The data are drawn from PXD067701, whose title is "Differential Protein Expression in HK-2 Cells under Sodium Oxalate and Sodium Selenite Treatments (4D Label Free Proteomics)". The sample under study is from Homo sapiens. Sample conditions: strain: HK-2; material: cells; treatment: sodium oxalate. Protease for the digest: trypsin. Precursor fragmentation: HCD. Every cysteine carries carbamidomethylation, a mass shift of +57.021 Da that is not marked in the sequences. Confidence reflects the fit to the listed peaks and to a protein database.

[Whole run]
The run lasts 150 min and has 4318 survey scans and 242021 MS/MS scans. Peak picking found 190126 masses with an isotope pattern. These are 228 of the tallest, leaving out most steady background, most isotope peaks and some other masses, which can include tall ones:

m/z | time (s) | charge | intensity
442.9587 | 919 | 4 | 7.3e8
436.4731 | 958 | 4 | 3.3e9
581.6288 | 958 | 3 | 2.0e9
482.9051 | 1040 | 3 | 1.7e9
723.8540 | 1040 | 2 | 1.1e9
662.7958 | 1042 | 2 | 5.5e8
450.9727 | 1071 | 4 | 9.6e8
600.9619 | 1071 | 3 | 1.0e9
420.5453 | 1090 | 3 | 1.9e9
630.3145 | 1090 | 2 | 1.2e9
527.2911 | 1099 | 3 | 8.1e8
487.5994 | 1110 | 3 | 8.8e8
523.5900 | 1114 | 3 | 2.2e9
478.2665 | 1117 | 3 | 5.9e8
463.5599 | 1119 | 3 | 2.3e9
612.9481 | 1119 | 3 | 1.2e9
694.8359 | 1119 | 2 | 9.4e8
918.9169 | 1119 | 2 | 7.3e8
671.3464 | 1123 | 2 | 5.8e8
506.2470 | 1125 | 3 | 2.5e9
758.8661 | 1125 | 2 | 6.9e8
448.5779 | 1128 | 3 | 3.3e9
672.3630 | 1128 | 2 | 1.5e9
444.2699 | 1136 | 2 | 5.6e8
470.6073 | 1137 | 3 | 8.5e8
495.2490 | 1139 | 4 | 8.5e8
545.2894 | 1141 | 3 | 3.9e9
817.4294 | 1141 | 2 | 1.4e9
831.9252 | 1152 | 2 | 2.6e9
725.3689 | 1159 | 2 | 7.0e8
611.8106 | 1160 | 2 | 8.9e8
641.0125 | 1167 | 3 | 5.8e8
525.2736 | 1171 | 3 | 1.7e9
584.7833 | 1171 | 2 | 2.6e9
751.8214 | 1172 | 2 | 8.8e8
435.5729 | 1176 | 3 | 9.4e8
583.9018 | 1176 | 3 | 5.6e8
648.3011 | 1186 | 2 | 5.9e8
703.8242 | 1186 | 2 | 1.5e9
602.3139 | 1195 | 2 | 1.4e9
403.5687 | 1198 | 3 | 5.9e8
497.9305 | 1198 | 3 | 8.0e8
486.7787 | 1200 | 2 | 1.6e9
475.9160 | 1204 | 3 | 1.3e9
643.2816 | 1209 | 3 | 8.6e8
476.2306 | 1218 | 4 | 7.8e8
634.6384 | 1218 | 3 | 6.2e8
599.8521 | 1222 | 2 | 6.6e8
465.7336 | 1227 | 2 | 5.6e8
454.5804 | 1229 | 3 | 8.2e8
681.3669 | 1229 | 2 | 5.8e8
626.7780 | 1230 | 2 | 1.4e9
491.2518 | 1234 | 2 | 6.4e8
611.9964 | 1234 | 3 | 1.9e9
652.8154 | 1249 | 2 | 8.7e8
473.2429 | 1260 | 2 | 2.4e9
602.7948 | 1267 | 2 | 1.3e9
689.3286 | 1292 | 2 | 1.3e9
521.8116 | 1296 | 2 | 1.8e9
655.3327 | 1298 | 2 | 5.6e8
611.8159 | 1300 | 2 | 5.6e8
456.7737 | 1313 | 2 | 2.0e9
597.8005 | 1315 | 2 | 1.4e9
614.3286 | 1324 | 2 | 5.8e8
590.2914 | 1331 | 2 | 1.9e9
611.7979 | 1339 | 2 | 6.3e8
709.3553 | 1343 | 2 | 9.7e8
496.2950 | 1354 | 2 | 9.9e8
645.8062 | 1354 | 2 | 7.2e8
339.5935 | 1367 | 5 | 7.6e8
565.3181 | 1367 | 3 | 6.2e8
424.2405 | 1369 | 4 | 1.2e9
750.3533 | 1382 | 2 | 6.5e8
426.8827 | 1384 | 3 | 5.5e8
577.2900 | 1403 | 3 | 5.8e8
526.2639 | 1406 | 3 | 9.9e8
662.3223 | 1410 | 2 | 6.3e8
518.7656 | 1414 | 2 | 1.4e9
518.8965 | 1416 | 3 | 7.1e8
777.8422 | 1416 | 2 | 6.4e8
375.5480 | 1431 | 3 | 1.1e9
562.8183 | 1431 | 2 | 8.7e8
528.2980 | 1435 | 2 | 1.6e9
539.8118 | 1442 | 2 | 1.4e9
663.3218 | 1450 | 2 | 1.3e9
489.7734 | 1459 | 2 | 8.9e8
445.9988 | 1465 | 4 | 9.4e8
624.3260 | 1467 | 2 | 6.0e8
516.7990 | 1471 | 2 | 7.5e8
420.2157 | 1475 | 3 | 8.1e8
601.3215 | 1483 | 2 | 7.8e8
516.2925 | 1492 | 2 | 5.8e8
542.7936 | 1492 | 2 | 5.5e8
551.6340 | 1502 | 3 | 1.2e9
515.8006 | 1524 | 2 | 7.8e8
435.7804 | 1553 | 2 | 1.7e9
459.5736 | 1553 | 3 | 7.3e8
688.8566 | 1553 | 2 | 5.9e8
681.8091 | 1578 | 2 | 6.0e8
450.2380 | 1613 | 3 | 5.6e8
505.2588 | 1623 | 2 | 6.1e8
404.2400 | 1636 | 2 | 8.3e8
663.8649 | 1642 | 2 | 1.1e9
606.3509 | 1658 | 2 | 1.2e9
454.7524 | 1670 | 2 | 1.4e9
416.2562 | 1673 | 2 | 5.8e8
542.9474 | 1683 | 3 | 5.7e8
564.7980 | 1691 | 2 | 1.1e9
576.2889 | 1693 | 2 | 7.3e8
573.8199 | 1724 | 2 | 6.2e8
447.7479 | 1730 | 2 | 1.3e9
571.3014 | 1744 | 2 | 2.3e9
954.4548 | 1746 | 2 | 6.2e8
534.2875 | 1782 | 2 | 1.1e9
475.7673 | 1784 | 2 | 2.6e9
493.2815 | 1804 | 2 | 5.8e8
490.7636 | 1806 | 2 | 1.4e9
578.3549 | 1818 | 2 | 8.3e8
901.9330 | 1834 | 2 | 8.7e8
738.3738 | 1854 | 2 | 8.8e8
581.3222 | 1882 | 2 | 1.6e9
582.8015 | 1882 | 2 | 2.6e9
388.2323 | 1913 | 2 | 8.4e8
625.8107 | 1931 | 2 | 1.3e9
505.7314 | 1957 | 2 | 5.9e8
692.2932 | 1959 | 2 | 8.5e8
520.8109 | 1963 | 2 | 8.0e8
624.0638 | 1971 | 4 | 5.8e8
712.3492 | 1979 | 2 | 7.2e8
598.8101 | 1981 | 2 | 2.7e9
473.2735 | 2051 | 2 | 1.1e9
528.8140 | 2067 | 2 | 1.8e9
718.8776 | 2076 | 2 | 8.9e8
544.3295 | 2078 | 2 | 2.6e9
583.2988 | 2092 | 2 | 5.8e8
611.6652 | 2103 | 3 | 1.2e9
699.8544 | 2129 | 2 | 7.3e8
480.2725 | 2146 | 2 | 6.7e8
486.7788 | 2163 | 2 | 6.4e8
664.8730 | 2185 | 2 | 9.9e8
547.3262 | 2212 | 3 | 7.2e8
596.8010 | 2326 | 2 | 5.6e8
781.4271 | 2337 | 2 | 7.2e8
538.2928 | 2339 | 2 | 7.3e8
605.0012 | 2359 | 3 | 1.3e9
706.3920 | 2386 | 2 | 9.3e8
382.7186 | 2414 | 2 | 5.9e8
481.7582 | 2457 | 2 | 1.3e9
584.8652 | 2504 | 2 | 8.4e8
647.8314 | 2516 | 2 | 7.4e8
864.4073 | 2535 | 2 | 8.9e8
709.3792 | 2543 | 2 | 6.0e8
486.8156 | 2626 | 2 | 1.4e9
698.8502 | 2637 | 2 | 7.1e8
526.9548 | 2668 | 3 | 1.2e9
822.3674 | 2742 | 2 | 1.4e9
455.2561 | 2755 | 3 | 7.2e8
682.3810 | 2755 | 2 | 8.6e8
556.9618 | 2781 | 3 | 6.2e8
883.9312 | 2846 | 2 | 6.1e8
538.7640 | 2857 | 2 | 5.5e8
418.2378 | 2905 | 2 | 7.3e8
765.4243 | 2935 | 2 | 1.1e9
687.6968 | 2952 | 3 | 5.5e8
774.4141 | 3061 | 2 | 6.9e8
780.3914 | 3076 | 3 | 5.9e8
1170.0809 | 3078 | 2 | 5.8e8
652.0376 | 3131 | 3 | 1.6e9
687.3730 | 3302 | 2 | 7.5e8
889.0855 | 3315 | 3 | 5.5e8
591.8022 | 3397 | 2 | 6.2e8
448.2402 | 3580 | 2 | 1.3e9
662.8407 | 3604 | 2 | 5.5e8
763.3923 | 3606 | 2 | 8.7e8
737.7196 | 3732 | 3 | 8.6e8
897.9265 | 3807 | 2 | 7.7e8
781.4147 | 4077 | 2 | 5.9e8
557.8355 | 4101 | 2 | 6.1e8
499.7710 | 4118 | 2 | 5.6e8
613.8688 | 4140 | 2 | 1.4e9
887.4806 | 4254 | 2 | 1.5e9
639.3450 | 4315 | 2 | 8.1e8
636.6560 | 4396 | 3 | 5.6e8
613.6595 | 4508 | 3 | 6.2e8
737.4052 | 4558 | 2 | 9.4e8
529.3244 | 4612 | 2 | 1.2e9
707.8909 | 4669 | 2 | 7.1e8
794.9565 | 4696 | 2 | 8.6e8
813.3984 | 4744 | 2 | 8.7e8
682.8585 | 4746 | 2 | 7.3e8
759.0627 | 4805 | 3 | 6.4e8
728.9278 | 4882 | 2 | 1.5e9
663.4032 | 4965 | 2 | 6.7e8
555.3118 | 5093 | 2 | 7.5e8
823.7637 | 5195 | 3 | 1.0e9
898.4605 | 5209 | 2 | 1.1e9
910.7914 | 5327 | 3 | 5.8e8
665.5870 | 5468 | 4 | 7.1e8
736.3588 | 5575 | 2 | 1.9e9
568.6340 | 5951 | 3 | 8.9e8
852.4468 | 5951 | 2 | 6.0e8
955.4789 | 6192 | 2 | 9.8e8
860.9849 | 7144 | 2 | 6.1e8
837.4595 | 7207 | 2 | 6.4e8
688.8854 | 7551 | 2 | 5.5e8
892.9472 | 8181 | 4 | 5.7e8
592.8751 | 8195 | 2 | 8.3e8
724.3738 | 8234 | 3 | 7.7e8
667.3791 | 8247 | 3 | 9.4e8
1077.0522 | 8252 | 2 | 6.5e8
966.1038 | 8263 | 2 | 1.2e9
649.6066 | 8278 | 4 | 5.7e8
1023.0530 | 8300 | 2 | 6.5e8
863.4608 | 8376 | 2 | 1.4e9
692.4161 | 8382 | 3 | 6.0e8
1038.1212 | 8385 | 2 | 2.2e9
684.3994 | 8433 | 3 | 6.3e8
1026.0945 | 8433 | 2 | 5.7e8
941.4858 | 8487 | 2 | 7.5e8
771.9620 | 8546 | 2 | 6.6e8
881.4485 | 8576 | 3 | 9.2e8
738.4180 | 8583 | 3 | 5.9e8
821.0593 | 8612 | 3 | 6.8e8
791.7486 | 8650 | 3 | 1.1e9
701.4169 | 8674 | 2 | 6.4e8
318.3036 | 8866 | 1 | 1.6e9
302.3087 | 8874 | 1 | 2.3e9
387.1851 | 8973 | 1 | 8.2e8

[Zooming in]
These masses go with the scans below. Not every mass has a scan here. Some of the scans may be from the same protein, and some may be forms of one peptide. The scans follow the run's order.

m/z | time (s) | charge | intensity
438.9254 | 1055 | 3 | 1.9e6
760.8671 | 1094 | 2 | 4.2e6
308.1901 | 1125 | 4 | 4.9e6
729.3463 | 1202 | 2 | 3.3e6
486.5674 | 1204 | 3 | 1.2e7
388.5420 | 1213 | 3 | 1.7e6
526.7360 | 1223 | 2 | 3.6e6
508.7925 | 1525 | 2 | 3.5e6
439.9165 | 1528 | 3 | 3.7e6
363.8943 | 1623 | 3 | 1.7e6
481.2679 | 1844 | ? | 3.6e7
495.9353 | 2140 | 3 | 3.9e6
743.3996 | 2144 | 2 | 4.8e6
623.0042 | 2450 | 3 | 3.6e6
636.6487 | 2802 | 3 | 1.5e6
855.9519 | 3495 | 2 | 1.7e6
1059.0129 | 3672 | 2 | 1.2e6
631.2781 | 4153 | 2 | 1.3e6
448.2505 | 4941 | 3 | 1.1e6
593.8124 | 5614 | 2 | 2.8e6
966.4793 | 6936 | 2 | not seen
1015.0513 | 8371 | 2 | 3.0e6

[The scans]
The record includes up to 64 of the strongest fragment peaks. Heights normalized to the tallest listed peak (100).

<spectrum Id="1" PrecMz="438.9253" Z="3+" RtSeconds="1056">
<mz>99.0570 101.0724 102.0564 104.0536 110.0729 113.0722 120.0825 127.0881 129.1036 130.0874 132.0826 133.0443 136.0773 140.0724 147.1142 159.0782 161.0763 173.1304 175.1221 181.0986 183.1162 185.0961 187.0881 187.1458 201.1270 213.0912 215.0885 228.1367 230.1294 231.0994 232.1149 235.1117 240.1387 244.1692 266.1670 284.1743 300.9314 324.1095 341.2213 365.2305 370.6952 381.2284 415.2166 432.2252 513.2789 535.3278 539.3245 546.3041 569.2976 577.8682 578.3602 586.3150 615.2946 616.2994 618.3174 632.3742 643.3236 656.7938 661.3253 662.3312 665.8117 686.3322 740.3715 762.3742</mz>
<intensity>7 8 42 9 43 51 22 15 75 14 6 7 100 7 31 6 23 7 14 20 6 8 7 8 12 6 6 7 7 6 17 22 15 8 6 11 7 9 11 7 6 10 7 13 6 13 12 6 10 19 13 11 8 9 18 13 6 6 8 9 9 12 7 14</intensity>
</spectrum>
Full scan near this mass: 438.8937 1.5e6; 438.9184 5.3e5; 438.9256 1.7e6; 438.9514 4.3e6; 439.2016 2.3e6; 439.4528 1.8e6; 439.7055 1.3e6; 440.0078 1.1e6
Labelled peaks:
y1: 147.11
y2: 244.17
y3: 341.22
y5: 535.33
y6: 632.37
b5: 586.32
y1-H2O: 129.10
y1-NH3: 130.09
b5-NH3: 569.30
imm Q: 101.07
imm E: 102.06
Best hit: SKQELPPPPPPK
Match probability: 90%

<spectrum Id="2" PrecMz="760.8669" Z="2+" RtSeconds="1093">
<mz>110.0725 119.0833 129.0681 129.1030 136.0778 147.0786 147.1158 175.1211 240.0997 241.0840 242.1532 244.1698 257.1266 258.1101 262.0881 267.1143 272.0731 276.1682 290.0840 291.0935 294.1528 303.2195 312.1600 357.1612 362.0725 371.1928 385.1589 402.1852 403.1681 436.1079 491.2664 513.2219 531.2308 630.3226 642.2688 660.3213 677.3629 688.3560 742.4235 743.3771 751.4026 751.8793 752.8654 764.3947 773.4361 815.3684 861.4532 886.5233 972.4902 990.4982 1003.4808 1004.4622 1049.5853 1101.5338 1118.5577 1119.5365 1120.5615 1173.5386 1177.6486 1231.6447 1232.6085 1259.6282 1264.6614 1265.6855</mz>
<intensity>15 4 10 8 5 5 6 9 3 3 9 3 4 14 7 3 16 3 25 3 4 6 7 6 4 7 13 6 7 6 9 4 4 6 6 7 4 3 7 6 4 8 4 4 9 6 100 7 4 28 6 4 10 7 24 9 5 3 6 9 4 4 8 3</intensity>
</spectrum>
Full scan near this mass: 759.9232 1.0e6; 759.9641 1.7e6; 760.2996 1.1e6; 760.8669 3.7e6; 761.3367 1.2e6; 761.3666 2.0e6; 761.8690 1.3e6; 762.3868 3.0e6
Labelled peaks:
y1: 175.12
y2: 276.17
y4: 491.27
y6: 677.36
y7: 764.39
y8: 861.45
y9: 990.50
y10: 1118.56
y11: 1231.64
b2: 290.08
b3: 403.17
b4: 531.23
y9-H2O: 972.49
y10-NH3: 1101.53
b2-H2O: 272.07
b3-H2O: 385.16
b4-H2O: 513.22
b5-H2O: 642.27
a2: 262.09
int(QE-H2O): 240.10
int(IQ): 242.15
int(QE): 258.11
int(CIQ): 402.19
Best hit: ECIQEPSSVSQTR
Match probability: 99%

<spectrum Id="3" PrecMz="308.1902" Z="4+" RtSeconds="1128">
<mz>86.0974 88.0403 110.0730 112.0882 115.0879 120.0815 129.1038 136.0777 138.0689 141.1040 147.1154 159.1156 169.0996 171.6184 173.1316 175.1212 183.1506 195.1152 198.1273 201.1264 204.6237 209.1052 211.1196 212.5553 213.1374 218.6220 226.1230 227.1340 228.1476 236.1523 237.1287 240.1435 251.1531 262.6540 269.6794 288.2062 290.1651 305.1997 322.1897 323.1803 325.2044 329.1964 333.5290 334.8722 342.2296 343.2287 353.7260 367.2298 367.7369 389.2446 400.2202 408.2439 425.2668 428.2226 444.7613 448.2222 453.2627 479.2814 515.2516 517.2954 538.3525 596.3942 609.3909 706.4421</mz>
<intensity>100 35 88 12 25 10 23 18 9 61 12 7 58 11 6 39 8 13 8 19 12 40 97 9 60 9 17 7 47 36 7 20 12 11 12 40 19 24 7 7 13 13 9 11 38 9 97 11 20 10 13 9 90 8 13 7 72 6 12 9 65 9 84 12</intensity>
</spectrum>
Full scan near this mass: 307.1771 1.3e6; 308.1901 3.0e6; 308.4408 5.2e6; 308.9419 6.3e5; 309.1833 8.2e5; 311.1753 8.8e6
Labelled peaks:
y1: 175.12
y2: 288.21
y3: 425.27
y3++: 213.14
y4: 538.35
y4++: 269.68
y5: 609.39
y5++: 305.20
y6: 706.44
y6++: 353.73
y6+++: 236.15
y7++: 389.24
y9+++: 334.87
b2: 228.15
b3: 325.20
b4: 453.26
b4++: 227.13
b5++: 262.65
y3-NH3: 408.24
y3-NH3++: 204.62
y8-NH3++: 444.76
b2-NH3: 211.12
b4-NH3++: 218.62
int(AP-CO): 141.10
int(AP): 169.10
int(PQ-CO): 198.13
int(PQ): 226.12
int(LH): 251.15
int(ALH): 322.19
imm L/I: 86.10
imm H: 110.07
imm R-NH3: 112.09
Best hit: ARPQAPALHLR
Match probability: 99%

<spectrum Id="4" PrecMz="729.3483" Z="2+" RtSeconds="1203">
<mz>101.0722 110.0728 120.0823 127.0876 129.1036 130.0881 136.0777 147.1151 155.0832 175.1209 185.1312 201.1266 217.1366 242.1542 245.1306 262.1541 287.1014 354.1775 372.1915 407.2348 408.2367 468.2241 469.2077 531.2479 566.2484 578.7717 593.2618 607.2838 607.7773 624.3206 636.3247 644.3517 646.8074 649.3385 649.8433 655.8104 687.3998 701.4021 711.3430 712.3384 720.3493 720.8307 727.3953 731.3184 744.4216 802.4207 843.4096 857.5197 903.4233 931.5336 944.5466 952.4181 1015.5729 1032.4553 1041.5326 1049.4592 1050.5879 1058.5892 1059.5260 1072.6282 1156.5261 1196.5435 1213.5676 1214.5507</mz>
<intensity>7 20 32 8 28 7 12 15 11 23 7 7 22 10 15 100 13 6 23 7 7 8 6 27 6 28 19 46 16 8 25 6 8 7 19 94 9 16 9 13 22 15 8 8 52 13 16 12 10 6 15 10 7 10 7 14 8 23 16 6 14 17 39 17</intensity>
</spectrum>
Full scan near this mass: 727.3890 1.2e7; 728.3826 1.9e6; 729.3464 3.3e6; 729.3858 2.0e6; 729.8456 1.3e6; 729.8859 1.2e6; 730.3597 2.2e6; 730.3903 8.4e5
Labelled peaks:
y1: 175.12
y2: 262.15
y5: 593.26
y7: 843.41
y10: 1156.53
y10++: 578.77
y11: 1213.57
y11++: 607.28
y12++: 655.81
b2: 245.13
b11: 1196.54
y12-H2O++: 646.81
b5-H2O: 468.22
a2: 217.14
p-H2O++: 720.35
p-NH3++: 720.83
int(PG-CO): 127.09
int(PG): 155.08
imm H: 110.07
imm F: 120.08
Best hit: FPGPSELHSEDSR
Match probability: 99%

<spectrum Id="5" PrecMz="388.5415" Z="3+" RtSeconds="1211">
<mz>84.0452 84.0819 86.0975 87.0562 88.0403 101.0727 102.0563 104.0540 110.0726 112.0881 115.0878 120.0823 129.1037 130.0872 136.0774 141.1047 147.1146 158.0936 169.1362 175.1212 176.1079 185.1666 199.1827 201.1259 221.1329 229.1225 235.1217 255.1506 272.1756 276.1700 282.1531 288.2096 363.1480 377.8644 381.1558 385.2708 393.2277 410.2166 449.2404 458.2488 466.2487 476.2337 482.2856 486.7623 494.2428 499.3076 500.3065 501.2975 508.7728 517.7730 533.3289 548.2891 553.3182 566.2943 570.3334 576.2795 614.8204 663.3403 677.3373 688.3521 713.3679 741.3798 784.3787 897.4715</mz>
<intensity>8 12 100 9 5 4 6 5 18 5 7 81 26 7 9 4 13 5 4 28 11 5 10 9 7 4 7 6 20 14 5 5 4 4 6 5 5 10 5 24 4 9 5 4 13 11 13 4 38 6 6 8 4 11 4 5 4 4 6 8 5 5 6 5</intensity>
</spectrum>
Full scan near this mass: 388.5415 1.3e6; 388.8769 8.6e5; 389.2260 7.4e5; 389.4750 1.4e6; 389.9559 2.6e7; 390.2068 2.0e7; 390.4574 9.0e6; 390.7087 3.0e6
Labelled peaks:
y1: 175.12
y2: 276.17
y5: 688.35
y6+++: 282.15
y7++: 458.25
y8++: 508.77
y1-NH3: 158.09
y7-H2O: 897.47
y7-H2O++: 449.24
a2: 221.13
imm E-H2O: 84.05
imm E: 102.06
imm R-NH3: 112.09
imm F: 120.08
Best hit: FTARPWETR
Match probability: 99%

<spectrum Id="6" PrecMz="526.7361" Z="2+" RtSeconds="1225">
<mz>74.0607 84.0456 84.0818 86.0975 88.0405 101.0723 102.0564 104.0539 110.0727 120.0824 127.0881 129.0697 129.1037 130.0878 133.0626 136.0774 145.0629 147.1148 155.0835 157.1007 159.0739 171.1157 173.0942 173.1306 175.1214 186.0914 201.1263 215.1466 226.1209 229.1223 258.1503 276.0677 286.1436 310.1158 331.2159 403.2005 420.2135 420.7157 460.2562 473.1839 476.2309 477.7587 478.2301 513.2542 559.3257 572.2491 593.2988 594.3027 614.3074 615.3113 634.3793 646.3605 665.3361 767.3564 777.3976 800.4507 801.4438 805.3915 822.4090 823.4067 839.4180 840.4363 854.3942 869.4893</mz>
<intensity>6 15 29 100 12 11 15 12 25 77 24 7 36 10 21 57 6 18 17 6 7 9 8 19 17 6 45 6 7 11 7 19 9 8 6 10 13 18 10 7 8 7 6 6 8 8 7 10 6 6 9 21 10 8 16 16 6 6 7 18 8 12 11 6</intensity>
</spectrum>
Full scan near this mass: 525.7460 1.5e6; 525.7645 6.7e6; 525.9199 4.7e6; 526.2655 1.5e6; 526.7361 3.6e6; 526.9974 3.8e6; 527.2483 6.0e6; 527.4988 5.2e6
Labelled peaks:
y1: 175.12
y3: 331.22
y4: 460.26
y5: 559.33
y6: 646.36
y7: 777.40
b2: 276.07
a1: 88.04
imm E-H2O: 84.05
imm E: 102.06
imm M: 104.05
Best hit: DCMSVEVGR
Match probability: 90%

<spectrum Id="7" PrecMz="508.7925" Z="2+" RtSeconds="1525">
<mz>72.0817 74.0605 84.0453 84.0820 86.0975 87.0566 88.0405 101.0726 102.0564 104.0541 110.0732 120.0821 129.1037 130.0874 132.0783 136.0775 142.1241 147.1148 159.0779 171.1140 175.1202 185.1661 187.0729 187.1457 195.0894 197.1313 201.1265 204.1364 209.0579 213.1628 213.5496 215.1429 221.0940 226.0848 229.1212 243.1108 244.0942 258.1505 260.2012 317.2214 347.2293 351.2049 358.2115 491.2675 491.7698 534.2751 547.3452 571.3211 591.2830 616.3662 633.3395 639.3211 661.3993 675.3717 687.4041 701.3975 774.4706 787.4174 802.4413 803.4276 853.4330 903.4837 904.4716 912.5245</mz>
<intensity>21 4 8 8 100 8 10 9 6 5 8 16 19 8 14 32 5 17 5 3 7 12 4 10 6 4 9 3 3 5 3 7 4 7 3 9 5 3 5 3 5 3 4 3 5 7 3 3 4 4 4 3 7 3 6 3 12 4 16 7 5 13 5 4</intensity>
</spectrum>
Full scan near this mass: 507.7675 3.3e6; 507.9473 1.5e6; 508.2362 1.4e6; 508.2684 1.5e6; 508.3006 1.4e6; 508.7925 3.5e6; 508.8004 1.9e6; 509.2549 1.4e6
Labelled peaks:
y1: 147.11
y2: 260.20
y3: 317.22
y6: 616.37
y7: 687.40
y8: 802.44
y9: 903.48
b2: 215.14
y1-H2O: 129.10
y1-NH3: 130.09
b2-H2O: 197.13
a2: 187.15
imm T: 74.06
imm E-H2O: 84.05
imm K-NH3: 84.08
imm L/I: 86.10
imm D: 88.04
imm E: 102.06
Best hit: ITDAEGLGLK
Match probability: 99%

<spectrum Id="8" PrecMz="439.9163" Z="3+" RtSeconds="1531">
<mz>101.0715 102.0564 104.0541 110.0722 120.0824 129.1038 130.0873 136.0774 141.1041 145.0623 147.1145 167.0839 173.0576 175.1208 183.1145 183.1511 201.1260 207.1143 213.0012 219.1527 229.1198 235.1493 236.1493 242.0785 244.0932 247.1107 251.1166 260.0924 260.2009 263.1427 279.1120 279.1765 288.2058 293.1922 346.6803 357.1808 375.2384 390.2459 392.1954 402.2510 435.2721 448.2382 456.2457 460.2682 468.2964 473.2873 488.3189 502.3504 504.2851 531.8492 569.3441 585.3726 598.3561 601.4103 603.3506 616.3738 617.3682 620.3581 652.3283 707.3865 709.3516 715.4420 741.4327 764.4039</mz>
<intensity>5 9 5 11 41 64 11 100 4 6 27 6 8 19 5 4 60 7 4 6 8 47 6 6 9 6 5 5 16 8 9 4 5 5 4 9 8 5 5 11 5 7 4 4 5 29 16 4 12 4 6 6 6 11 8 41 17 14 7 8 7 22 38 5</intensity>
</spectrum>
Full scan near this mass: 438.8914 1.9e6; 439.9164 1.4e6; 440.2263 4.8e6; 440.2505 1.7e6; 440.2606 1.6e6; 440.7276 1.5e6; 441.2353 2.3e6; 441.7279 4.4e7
Labelled peaks:
y1: 175.12
y2: 288.21
y7: 741.43
y8++: 435.27
b2: 229.12
y5-H2O: 569.34
a2: 201.13
int(GVEA): 357.18
imm E: 102.06
imm Y: 136.08
Best hit: DLGYKPGVEAIR
Match probability: 50%
Could also be: another sequence or form (50%)

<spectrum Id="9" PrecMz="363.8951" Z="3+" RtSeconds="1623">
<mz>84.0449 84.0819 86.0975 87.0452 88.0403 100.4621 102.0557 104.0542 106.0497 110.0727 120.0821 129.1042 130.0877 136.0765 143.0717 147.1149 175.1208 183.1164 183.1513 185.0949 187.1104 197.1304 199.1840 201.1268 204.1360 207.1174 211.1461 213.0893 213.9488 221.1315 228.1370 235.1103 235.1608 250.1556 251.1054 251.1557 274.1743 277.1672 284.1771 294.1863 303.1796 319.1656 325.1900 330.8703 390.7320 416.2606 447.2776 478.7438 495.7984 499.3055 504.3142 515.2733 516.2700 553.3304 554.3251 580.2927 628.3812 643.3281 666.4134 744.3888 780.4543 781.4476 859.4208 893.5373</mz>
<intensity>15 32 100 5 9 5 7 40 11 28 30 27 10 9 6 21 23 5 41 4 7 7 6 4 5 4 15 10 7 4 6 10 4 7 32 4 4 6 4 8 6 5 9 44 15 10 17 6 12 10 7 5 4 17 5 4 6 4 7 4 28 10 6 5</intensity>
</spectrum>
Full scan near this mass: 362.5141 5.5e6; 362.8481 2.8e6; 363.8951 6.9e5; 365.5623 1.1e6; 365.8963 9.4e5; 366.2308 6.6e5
Labelled peaks:
y1: 175.12
y2: 303.18
y3: 416.26
y4: 553.33
y4++: 277.17
y5: 666.41
y6: 780.45
y6++: 390.73
y7: 893.54
y7++: 447.28
y8++: 495.80
y8+++: 330.87
b2: 197.13
y5-NH3++: 325.19
imm Q-NH3: 84.04
imm L/I: 86.10
imm H: 110.07
Best hit: VPINLHLQR
Match probability: 99%

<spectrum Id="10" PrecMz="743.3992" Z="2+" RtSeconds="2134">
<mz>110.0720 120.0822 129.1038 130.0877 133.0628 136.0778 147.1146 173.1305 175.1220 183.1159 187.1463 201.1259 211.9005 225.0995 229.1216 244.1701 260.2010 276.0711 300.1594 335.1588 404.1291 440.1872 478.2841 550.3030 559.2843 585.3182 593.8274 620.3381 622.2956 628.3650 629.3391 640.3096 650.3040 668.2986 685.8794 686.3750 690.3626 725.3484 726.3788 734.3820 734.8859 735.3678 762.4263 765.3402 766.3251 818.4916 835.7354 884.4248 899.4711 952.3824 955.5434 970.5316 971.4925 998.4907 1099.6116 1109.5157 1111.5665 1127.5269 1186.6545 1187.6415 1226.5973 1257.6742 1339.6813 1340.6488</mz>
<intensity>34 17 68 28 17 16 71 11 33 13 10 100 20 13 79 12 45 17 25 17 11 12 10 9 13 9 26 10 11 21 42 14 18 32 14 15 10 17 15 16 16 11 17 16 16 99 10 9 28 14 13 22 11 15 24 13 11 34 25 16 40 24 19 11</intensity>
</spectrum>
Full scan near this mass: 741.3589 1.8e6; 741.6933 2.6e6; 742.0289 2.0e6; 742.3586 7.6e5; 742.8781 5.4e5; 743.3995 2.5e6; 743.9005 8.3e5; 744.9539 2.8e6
Labelled peaks:
y1: 147.11
y2: 260.20
y7: 818.49
y8: 955.54
y8++: 478.28
y10: 1099.61
y10++: 550.30
y11: 1186.65
y11++: 593.83
y12: 1257.67
y12++: 629.34
y13++: 685.88
b2: 229.12
b3: 300.16
b7: 668.30
b11: 1127.53
b12: 1226.60
b13: 1339.68
y1-H2O: 129.10
y1-NH3: 130.09
y11-NH3++: 585.32
y12-H2O++: 620.34
b7-H2O: 650.30
b11-H2O: 1109.52
a2: 201.13
a7: 640.31
p-H2O++: 734.38
p-NH3++: 734.89
int(SH): 225.10
imm H: 110.07
imm F: 120.08
y13++ M+1: 686.38
Best hit: DIASGSHPFSQVLK
Match probability: 99%

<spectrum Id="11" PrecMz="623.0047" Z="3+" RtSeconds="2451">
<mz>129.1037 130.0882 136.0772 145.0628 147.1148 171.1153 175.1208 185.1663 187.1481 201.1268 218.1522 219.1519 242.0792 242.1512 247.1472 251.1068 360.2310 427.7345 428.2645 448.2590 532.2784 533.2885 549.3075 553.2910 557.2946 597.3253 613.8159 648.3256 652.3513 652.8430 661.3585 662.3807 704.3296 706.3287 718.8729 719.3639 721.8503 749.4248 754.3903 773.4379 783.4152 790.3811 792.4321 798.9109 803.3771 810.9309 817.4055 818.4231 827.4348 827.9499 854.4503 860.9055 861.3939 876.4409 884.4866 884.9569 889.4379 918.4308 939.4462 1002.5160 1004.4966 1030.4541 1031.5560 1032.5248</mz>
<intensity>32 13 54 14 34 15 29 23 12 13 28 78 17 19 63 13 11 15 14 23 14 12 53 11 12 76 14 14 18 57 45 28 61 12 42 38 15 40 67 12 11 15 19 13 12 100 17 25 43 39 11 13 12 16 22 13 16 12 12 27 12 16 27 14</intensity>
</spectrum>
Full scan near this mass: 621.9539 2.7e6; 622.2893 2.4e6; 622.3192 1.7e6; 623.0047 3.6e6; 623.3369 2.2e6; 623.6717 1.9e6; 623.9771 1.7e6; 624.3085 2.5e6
Labelled peaks:
y1: 175.12
y6: 783.42
y7: 854.45
y7++: 427.73
y10++: 597.33
y11++: 661.36
y12++: 718.87
y13++: 754.39
y14++: 810.93
b2: 247.15
b3: 360.23
b8: 884.49
y11-H2O++: 652.35
y11-NH3++: 652.84
a2: 219.15
Best hit: VFLADQPIEAPEEPRR
Match probability: 99%

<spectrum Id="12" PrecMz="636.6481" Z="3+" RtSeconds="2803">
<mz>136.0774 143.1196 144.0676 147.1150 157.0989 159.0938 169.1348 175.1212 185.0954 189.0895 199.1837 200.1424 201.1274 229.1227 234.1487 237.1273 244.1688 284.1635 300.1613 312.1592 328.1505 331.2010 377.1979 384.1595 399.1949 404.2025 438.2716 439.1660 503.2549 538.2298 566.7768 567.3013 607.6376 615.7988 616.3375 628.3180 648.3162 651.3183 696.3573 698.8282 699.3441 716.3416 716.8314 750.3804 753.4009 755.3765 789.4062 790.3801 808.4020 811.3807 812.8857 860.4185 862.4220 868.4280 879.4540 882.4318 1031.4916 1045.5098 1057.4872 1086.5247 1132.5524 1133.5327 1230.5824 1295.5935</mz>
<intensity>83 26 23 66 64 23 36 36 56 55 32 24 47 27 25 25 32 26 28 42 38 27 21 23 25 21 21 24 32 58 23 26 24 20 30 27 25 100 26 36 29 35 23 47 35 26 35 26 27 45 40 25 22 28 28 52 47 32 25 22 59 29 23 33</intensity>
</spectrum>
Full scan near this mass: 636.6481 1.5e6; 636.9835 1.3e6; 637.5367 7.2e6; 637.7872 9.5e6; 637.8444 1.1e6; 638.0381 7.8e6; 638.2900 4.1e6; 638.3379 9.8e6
Labelled peaks:
y1: 147.12
y2: 244.17
y3: 331.20
y5: 503.25
y6: 616.34
y7: 753.40
y7++: 377.20
y8: 868.43
y9: 1031.49
y10: 1132.55
y10++: 566.78
y11: 1295.59
y11++: 648.32
y12++: 698.83
y13++: 755.38
y14++: 812.89
y15++: 862.42
y16+++: 607.64
b2: 185.10
b3: 284.16
b4: 399.19
y6-NH3++: 300.16
a2: 157.10
int(PVD): 312.16
imm Y: 136.08
Best hit: SPVDLTYTYDHLGDSPK
Match probability: 99%

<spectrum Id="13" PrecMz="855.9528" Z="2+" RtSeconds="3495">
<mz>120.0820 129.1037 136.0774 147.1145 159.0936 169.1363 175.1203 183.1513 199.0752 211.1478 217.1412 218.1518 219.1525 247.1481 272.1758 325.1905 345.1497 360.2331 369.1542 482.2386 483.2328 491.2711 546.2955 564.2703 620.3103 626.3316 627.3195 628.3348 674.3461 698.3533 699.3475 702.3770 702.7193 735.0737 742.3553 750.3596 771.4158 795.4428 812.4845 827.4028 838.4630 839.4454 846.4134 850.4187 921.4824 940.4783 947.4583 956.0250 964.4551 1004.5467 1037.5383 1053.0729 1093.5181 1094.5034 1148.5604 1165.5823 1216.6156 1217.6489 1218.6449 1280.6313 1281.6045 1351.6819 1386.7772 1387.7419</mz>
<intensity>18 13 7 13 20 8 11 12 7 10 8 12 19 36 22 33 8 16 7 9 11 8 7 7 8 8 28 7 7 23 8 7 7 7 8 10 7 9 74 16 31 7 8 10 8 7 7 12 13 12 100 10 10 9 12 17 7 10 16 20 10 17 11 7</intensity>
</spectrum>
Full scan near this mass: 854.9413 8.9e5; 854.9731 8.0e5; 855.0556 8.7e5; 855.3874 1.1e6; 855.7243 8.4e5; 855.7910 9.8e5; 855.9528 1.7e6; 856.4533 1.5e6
Relative to scan 11, the neutral mass is about 156.10 Da lighter. Shared peaks include scan 11's b2, b3 and y1. Moved by the same mass: that scan's y6 to 627.32 (y5 here), y7 to 698.35 (y6 here).
Labelled peaks:
y1: 175.12
y2: 272.18
y5: 627.32
y6: 698.35
y7: 827.40
y8: 940.48
y9: 1037.54
y10: 1165.58
y11: 1280.63
y12: 1351.68
b2: 247.15
b3: 360.23
b5: 546.30
b6: 674.35
b7: 771.42
y10-NH3: 1148.56
a2: 219.15
imm F: 120.08
Best hit: VFLADQPIEAPEEPR
Match probability: 99%

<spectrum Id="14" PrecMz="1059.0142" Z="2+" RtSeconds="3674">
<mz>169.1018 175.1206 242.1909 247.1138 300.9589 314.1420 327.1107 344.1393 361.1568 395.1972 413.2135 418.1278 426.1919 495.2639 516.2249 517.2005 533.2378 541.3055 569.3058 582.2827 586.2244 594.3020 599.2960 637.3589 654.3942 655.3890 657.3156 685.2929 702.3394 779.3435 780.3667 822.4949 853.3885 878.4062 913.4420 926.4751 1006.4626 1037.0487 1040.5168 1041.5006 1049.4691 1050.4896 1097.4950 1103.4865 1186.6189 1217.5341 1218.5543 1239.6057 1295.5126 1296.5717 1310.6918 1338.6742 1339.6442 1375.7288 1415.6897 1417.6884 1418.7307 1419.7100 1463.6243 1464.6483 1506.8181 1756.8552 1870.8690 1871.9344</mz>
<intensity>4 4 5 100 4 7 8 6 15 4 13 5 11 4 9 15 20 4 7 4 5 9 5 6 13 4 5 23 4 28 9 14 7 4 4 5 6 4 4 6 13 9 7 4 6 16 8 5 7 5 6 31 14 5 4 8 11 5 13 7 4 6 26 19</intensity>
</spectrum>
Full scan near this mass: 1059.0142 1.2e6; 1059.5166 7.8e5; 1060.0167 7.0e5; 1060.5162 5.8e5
Labelled peaks:
y2: 247.11
y3: 361.16
y7: 779.34
y8: 878.41
y11: 1295.51
y13: 1463.62
b2: 242.19
b6: 654.39
b8: 822.49
b11: 1239.61
b12: 1338.67
b16: 1756.86
b17: 1870.87
b6-NH3: 637.36
b13-H2O: 1417.69
p-NH3++: 1050.49
int(PCC): 418.13
int(PASYN): 533.24
Best hit: LKPDTVPAPCCVPASYNPM
Match probability: 85%
Could also be: another sequence or form (15%)

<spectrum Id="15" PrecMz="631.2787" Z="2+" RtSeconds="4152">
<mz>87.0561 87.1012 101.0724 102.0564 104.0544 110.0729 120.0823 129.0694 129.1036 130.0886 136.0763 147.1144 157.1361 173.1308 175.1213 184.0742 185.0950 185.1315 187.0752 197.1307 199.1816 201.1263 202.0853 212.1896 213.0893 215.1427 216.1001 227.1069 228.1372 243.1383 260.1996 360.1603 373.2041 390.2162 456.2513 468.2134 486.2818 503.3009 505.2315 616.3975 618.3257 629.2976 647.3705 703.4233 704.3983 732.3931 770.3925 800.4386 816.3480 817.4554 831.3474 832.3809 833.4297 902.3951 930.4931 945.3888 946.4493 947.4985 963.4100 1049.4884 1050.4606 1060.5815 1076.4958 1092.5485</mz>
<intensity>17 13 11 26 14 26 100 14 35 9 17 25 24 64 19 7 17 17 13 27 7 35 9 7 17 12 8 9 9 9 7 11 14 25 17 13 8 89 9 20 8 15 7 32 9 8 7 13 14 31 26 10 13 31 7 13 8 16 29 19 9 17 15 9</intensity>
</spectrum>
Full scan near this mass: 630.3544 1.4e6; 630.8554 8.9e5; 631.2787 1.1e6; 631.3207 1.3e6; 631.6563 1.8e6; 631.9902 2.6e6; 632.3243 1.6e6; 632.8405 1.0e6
Labelled peaks:
y1: 175.12
y4: 629.30
y7: 902.40
b2: 213.09
b3: 360.16
a2: 185.10
imm F: 120.08
Best hit: DPFASDCFFR
Match probability: 75%
Could also be: another sequence or form (25%)

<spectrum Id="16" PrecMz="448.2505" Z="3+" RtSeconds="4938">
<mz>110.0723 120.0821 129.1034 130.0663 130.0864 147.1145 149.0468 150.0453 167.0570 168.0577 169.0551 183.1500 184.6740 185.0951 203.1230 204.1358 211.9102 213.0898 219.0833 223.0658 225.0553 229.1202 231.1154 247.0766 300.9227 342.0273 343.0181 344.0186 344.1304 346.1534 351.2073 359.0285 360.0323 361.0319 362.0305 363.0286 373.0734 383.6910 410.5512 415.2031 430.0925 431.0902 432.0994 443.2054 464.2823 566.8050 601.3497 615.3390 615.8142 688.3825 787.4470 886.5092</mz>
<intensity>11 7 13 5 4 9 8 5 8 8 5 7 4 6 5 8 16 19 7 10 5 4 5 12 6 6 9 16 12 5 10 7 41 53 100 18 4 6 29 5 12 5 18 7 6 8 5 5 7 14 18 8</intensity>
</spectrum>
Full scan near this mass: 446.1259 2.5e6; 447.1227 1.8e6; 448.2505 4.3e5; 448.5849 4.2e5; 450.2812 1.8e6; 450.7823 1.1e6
Labelled peaks:
y1: 147.11
y2: 204.14
y3: 351.21
y4: 464.28
y5: 601.35
y6: 688.38
y7: 787.45
y8: 886.51
y10++: 566.81
y11+++: 410.55
y1-H2O: 129.10
y1-NH3: 130.09
a2: 183.15
imm H: 110.07
imm F: 120.08
Best hit: LPDMVVSHLFGK
Match probability: 99%

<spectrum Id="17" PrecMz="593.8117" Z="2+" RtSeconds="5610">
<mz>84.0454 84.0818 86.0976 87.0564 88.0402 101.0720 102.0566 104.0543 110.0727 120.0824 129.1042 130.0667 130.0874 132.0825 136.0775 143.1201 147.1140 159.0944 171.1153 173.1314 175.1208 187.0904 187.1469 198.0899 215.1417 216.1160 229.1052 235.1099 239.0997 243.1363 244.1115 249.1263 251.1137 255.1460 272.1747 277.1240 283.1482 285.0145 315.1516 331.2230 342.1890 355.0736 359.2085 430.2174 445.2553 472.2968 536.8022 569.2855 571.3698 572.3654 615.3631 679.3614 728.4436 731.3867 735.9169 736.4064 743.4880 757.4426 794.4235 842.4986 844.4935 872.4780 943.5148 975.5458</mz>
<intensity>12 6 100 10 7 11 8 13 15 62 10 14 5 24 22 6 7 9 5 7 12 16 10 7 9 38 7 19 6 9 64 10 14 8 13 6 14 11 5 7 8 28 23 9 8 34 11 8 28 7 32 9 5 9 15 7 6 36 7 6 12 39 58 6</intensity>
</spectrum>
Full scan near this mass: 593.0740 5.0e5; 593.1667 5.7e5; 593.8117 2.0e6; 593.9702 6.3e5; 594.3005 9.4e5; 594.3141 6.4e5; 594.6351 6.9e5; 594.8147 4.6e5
Labelled peaks:
y1: 175.12
y2: 272.17
y3: 359.21
y4: 472.30
y5: 571.37
y6: 757.44
y7: 872.48
y8: 943.51
b2: 244.11
b3: 315.15
y2-NH3: 255.15
a2: 216.12
imm L/I: 86.10
imm D: 88.04
imm W: 159.09
Best hit: GWADWVLSPR
Match probability: 99%

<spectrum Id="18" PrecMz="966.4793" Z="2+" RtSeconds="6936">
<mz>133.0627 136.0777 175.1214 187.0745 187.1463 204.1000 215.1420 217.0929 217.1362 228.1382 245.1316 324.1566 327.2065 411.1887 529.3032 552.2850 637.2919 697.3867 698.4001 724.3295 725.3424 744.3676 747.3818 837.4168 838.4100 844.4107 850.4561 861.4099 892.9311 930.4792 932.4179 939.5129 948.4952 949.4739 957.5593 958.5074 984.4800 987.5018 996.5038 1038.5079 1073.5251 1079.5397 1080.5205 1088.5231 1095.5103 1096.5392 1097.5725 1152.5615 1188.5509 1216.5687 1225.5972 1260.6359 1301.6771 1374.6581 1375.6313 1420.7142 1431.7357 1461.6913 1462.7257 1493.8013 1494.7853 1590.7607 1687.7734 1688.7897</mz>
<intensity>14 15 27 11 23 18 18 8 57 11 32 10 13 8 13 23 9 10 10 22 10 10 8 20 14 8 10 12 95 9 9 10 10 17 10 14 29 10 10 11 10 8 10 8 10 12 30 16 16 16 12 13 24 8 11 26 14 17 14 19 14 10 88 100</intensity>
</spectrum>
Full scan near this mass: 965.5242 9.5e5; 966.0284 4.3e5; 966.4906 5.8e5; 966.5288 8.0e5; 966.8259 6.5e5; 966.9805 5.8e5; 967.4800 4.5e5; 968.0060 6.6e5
Labelled peaks:
y1: 175.12
y4: 552.29
y6: 724.33
y7: 837.42
y8: 984.48
y9: 1097.57
y10: 1260.64
y11: 1374.66
y12: 1461.69
y13: 1590.76
y14: 1687.77
y14++: 844.41
y15++: 892.93
b2: 245.13
b9: 1095.51
y9-H2O: 1079.54
y9-NH3: 1080.52
a2: 217.14
int(PPE): 324.16
int(PPES): 411.19
imm Y: 136.08
y14 M+1: 1688.79
Best hit: FPPESNYLFLGDYVDR
Match probability: 99%

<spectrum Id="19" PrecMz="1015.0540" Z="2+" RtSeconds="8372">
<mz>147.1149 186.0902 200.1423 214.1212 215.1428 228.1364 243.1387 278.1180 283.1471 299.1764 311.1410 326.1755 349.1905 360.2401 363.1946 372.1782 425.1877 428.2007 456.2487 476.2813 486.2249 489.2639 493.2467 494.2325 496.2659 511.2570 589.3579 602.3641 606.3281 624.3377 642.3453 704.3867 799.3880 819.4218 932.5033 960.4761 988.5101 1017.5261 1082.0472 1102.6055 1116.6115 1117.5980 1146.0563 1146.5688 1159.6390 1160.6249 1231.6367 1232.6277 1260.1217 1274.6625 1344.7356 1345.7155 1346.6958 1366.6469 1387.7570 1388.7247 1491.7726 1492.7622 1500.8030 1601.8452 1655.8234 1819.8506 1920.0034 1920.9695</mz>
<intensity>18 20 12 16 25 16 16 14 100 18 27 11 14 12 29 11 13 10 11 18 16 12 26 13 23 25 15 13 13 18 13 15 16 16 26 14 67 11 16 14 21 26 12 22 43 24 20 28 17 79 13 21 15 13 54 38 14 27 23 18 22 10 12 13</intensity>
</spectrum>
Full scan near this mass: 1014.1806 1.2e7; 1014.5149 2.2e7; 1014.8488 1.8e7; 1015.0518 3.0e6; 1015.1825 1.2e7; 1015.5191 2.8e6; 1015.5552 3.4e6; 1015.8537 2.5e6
Labelled peaks:
y1: 147.11
y3: 363.19
y4: 476.28
y5: 589.36
y6: 704.39
y7: 819.42
y8: 932.50
y10: 1102.61
y11: 1159.64
y12: 1274.66
y13: 1387.76
y14: 1500.80
y15: 1601.85
b2: 243.14
b6: 642.35
b5-H2O: 511.26
b6-H2O: 624.34
a2: 215.14
int(GGI): 228.14
int(LGQ): 299.18
Best hit: ELGQTLIDGGILDDIISEK
Match probability: 99%

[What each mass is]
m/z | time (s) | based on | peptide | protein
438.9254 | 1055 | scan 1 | SKQELPPPPPPK | UTRN
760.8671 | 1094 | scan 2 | ECIQEPSSVSQTR | UTRN
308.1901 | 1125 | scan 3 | ARPQAPALHLR | GDF15
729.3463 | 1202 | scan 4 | FPGPSELHSEDSR | GDF15
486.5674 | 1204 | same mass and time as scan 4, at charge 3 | FPGPSELHSEDSR | GDF15
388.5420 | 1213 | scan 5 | FTARPWETR | NDUFS1
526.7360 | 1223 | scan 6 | DCMSVEVGR | DCTN1
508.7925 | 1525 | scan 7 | ITDAEGLGLK | DCTN1
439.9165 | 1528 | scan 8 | DLGYKPGVEAIR (uncertain) | NDUFS1, if the peptide is right
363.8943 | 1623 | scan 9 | VPINLHLQR | INPP4B
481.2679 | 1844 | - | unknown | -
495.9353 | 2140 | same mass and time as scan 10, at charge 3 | DIASGSHPFSQVLK | NDUFS1
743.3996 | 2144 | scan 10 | DIASGSHPFSQVLK | NDUFS1
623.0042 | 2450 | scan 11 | VFLADQPIEAPEEPRR | UTRN
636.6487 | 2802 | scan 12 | SPVDLTYTYDHLGDSPK | NDUFS1
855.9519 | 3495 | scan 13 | VFLADQPIEAPEEPR | UTRN
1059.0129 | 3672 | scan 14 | LKPDTVPAPCCVPASYNPM | GDF15
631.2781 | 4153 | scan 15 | DPFASDCFFR (uncertain) | EPS15, if the peptide is right
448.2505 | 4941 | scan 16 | LPDMVVSHLFGK | NDRG1
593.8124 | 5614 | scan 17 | GWADWVLSPR | GDF15
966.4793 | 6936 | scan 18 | FPPESNYLFLGDYVDR | PPP1CC (or a close relative)
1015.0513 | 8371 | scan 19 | ELGQTLIDGGILDDIISEK | UTRN

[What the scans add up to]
- Scans 1, 2, 11, 13 and 19: 5 peptides of Utrophin (UTRN, P46939). These scans cover residues 667-678, 1292-1310, 2184-2196 and 2625-2640 of its 3433 residues.
- Scans 3, 4, 14 and 17: 4 peptides of Growth/differentiation factor 15 (GDF15, Q99988). These scans cover residues 40-52, 148-158, 224-233 and 264-282 of its 308 residues.
- Scans 5, 10 and 12: 3 peptides of NADH-ubiquinone oxidoreductase 75 kDa subunit, mitochondrial (NDUFS1, P28331). These scans cover residues 238-246, 434-450 and 454-467 of its 727 residues. Scan 8 may belong here too.
- Scans 6 and 7: 2 peptides of Dynactin subunit 1 (DCTN1, Q14203). These scans cover residues 758-766 and 935-944 of its 1278 residues.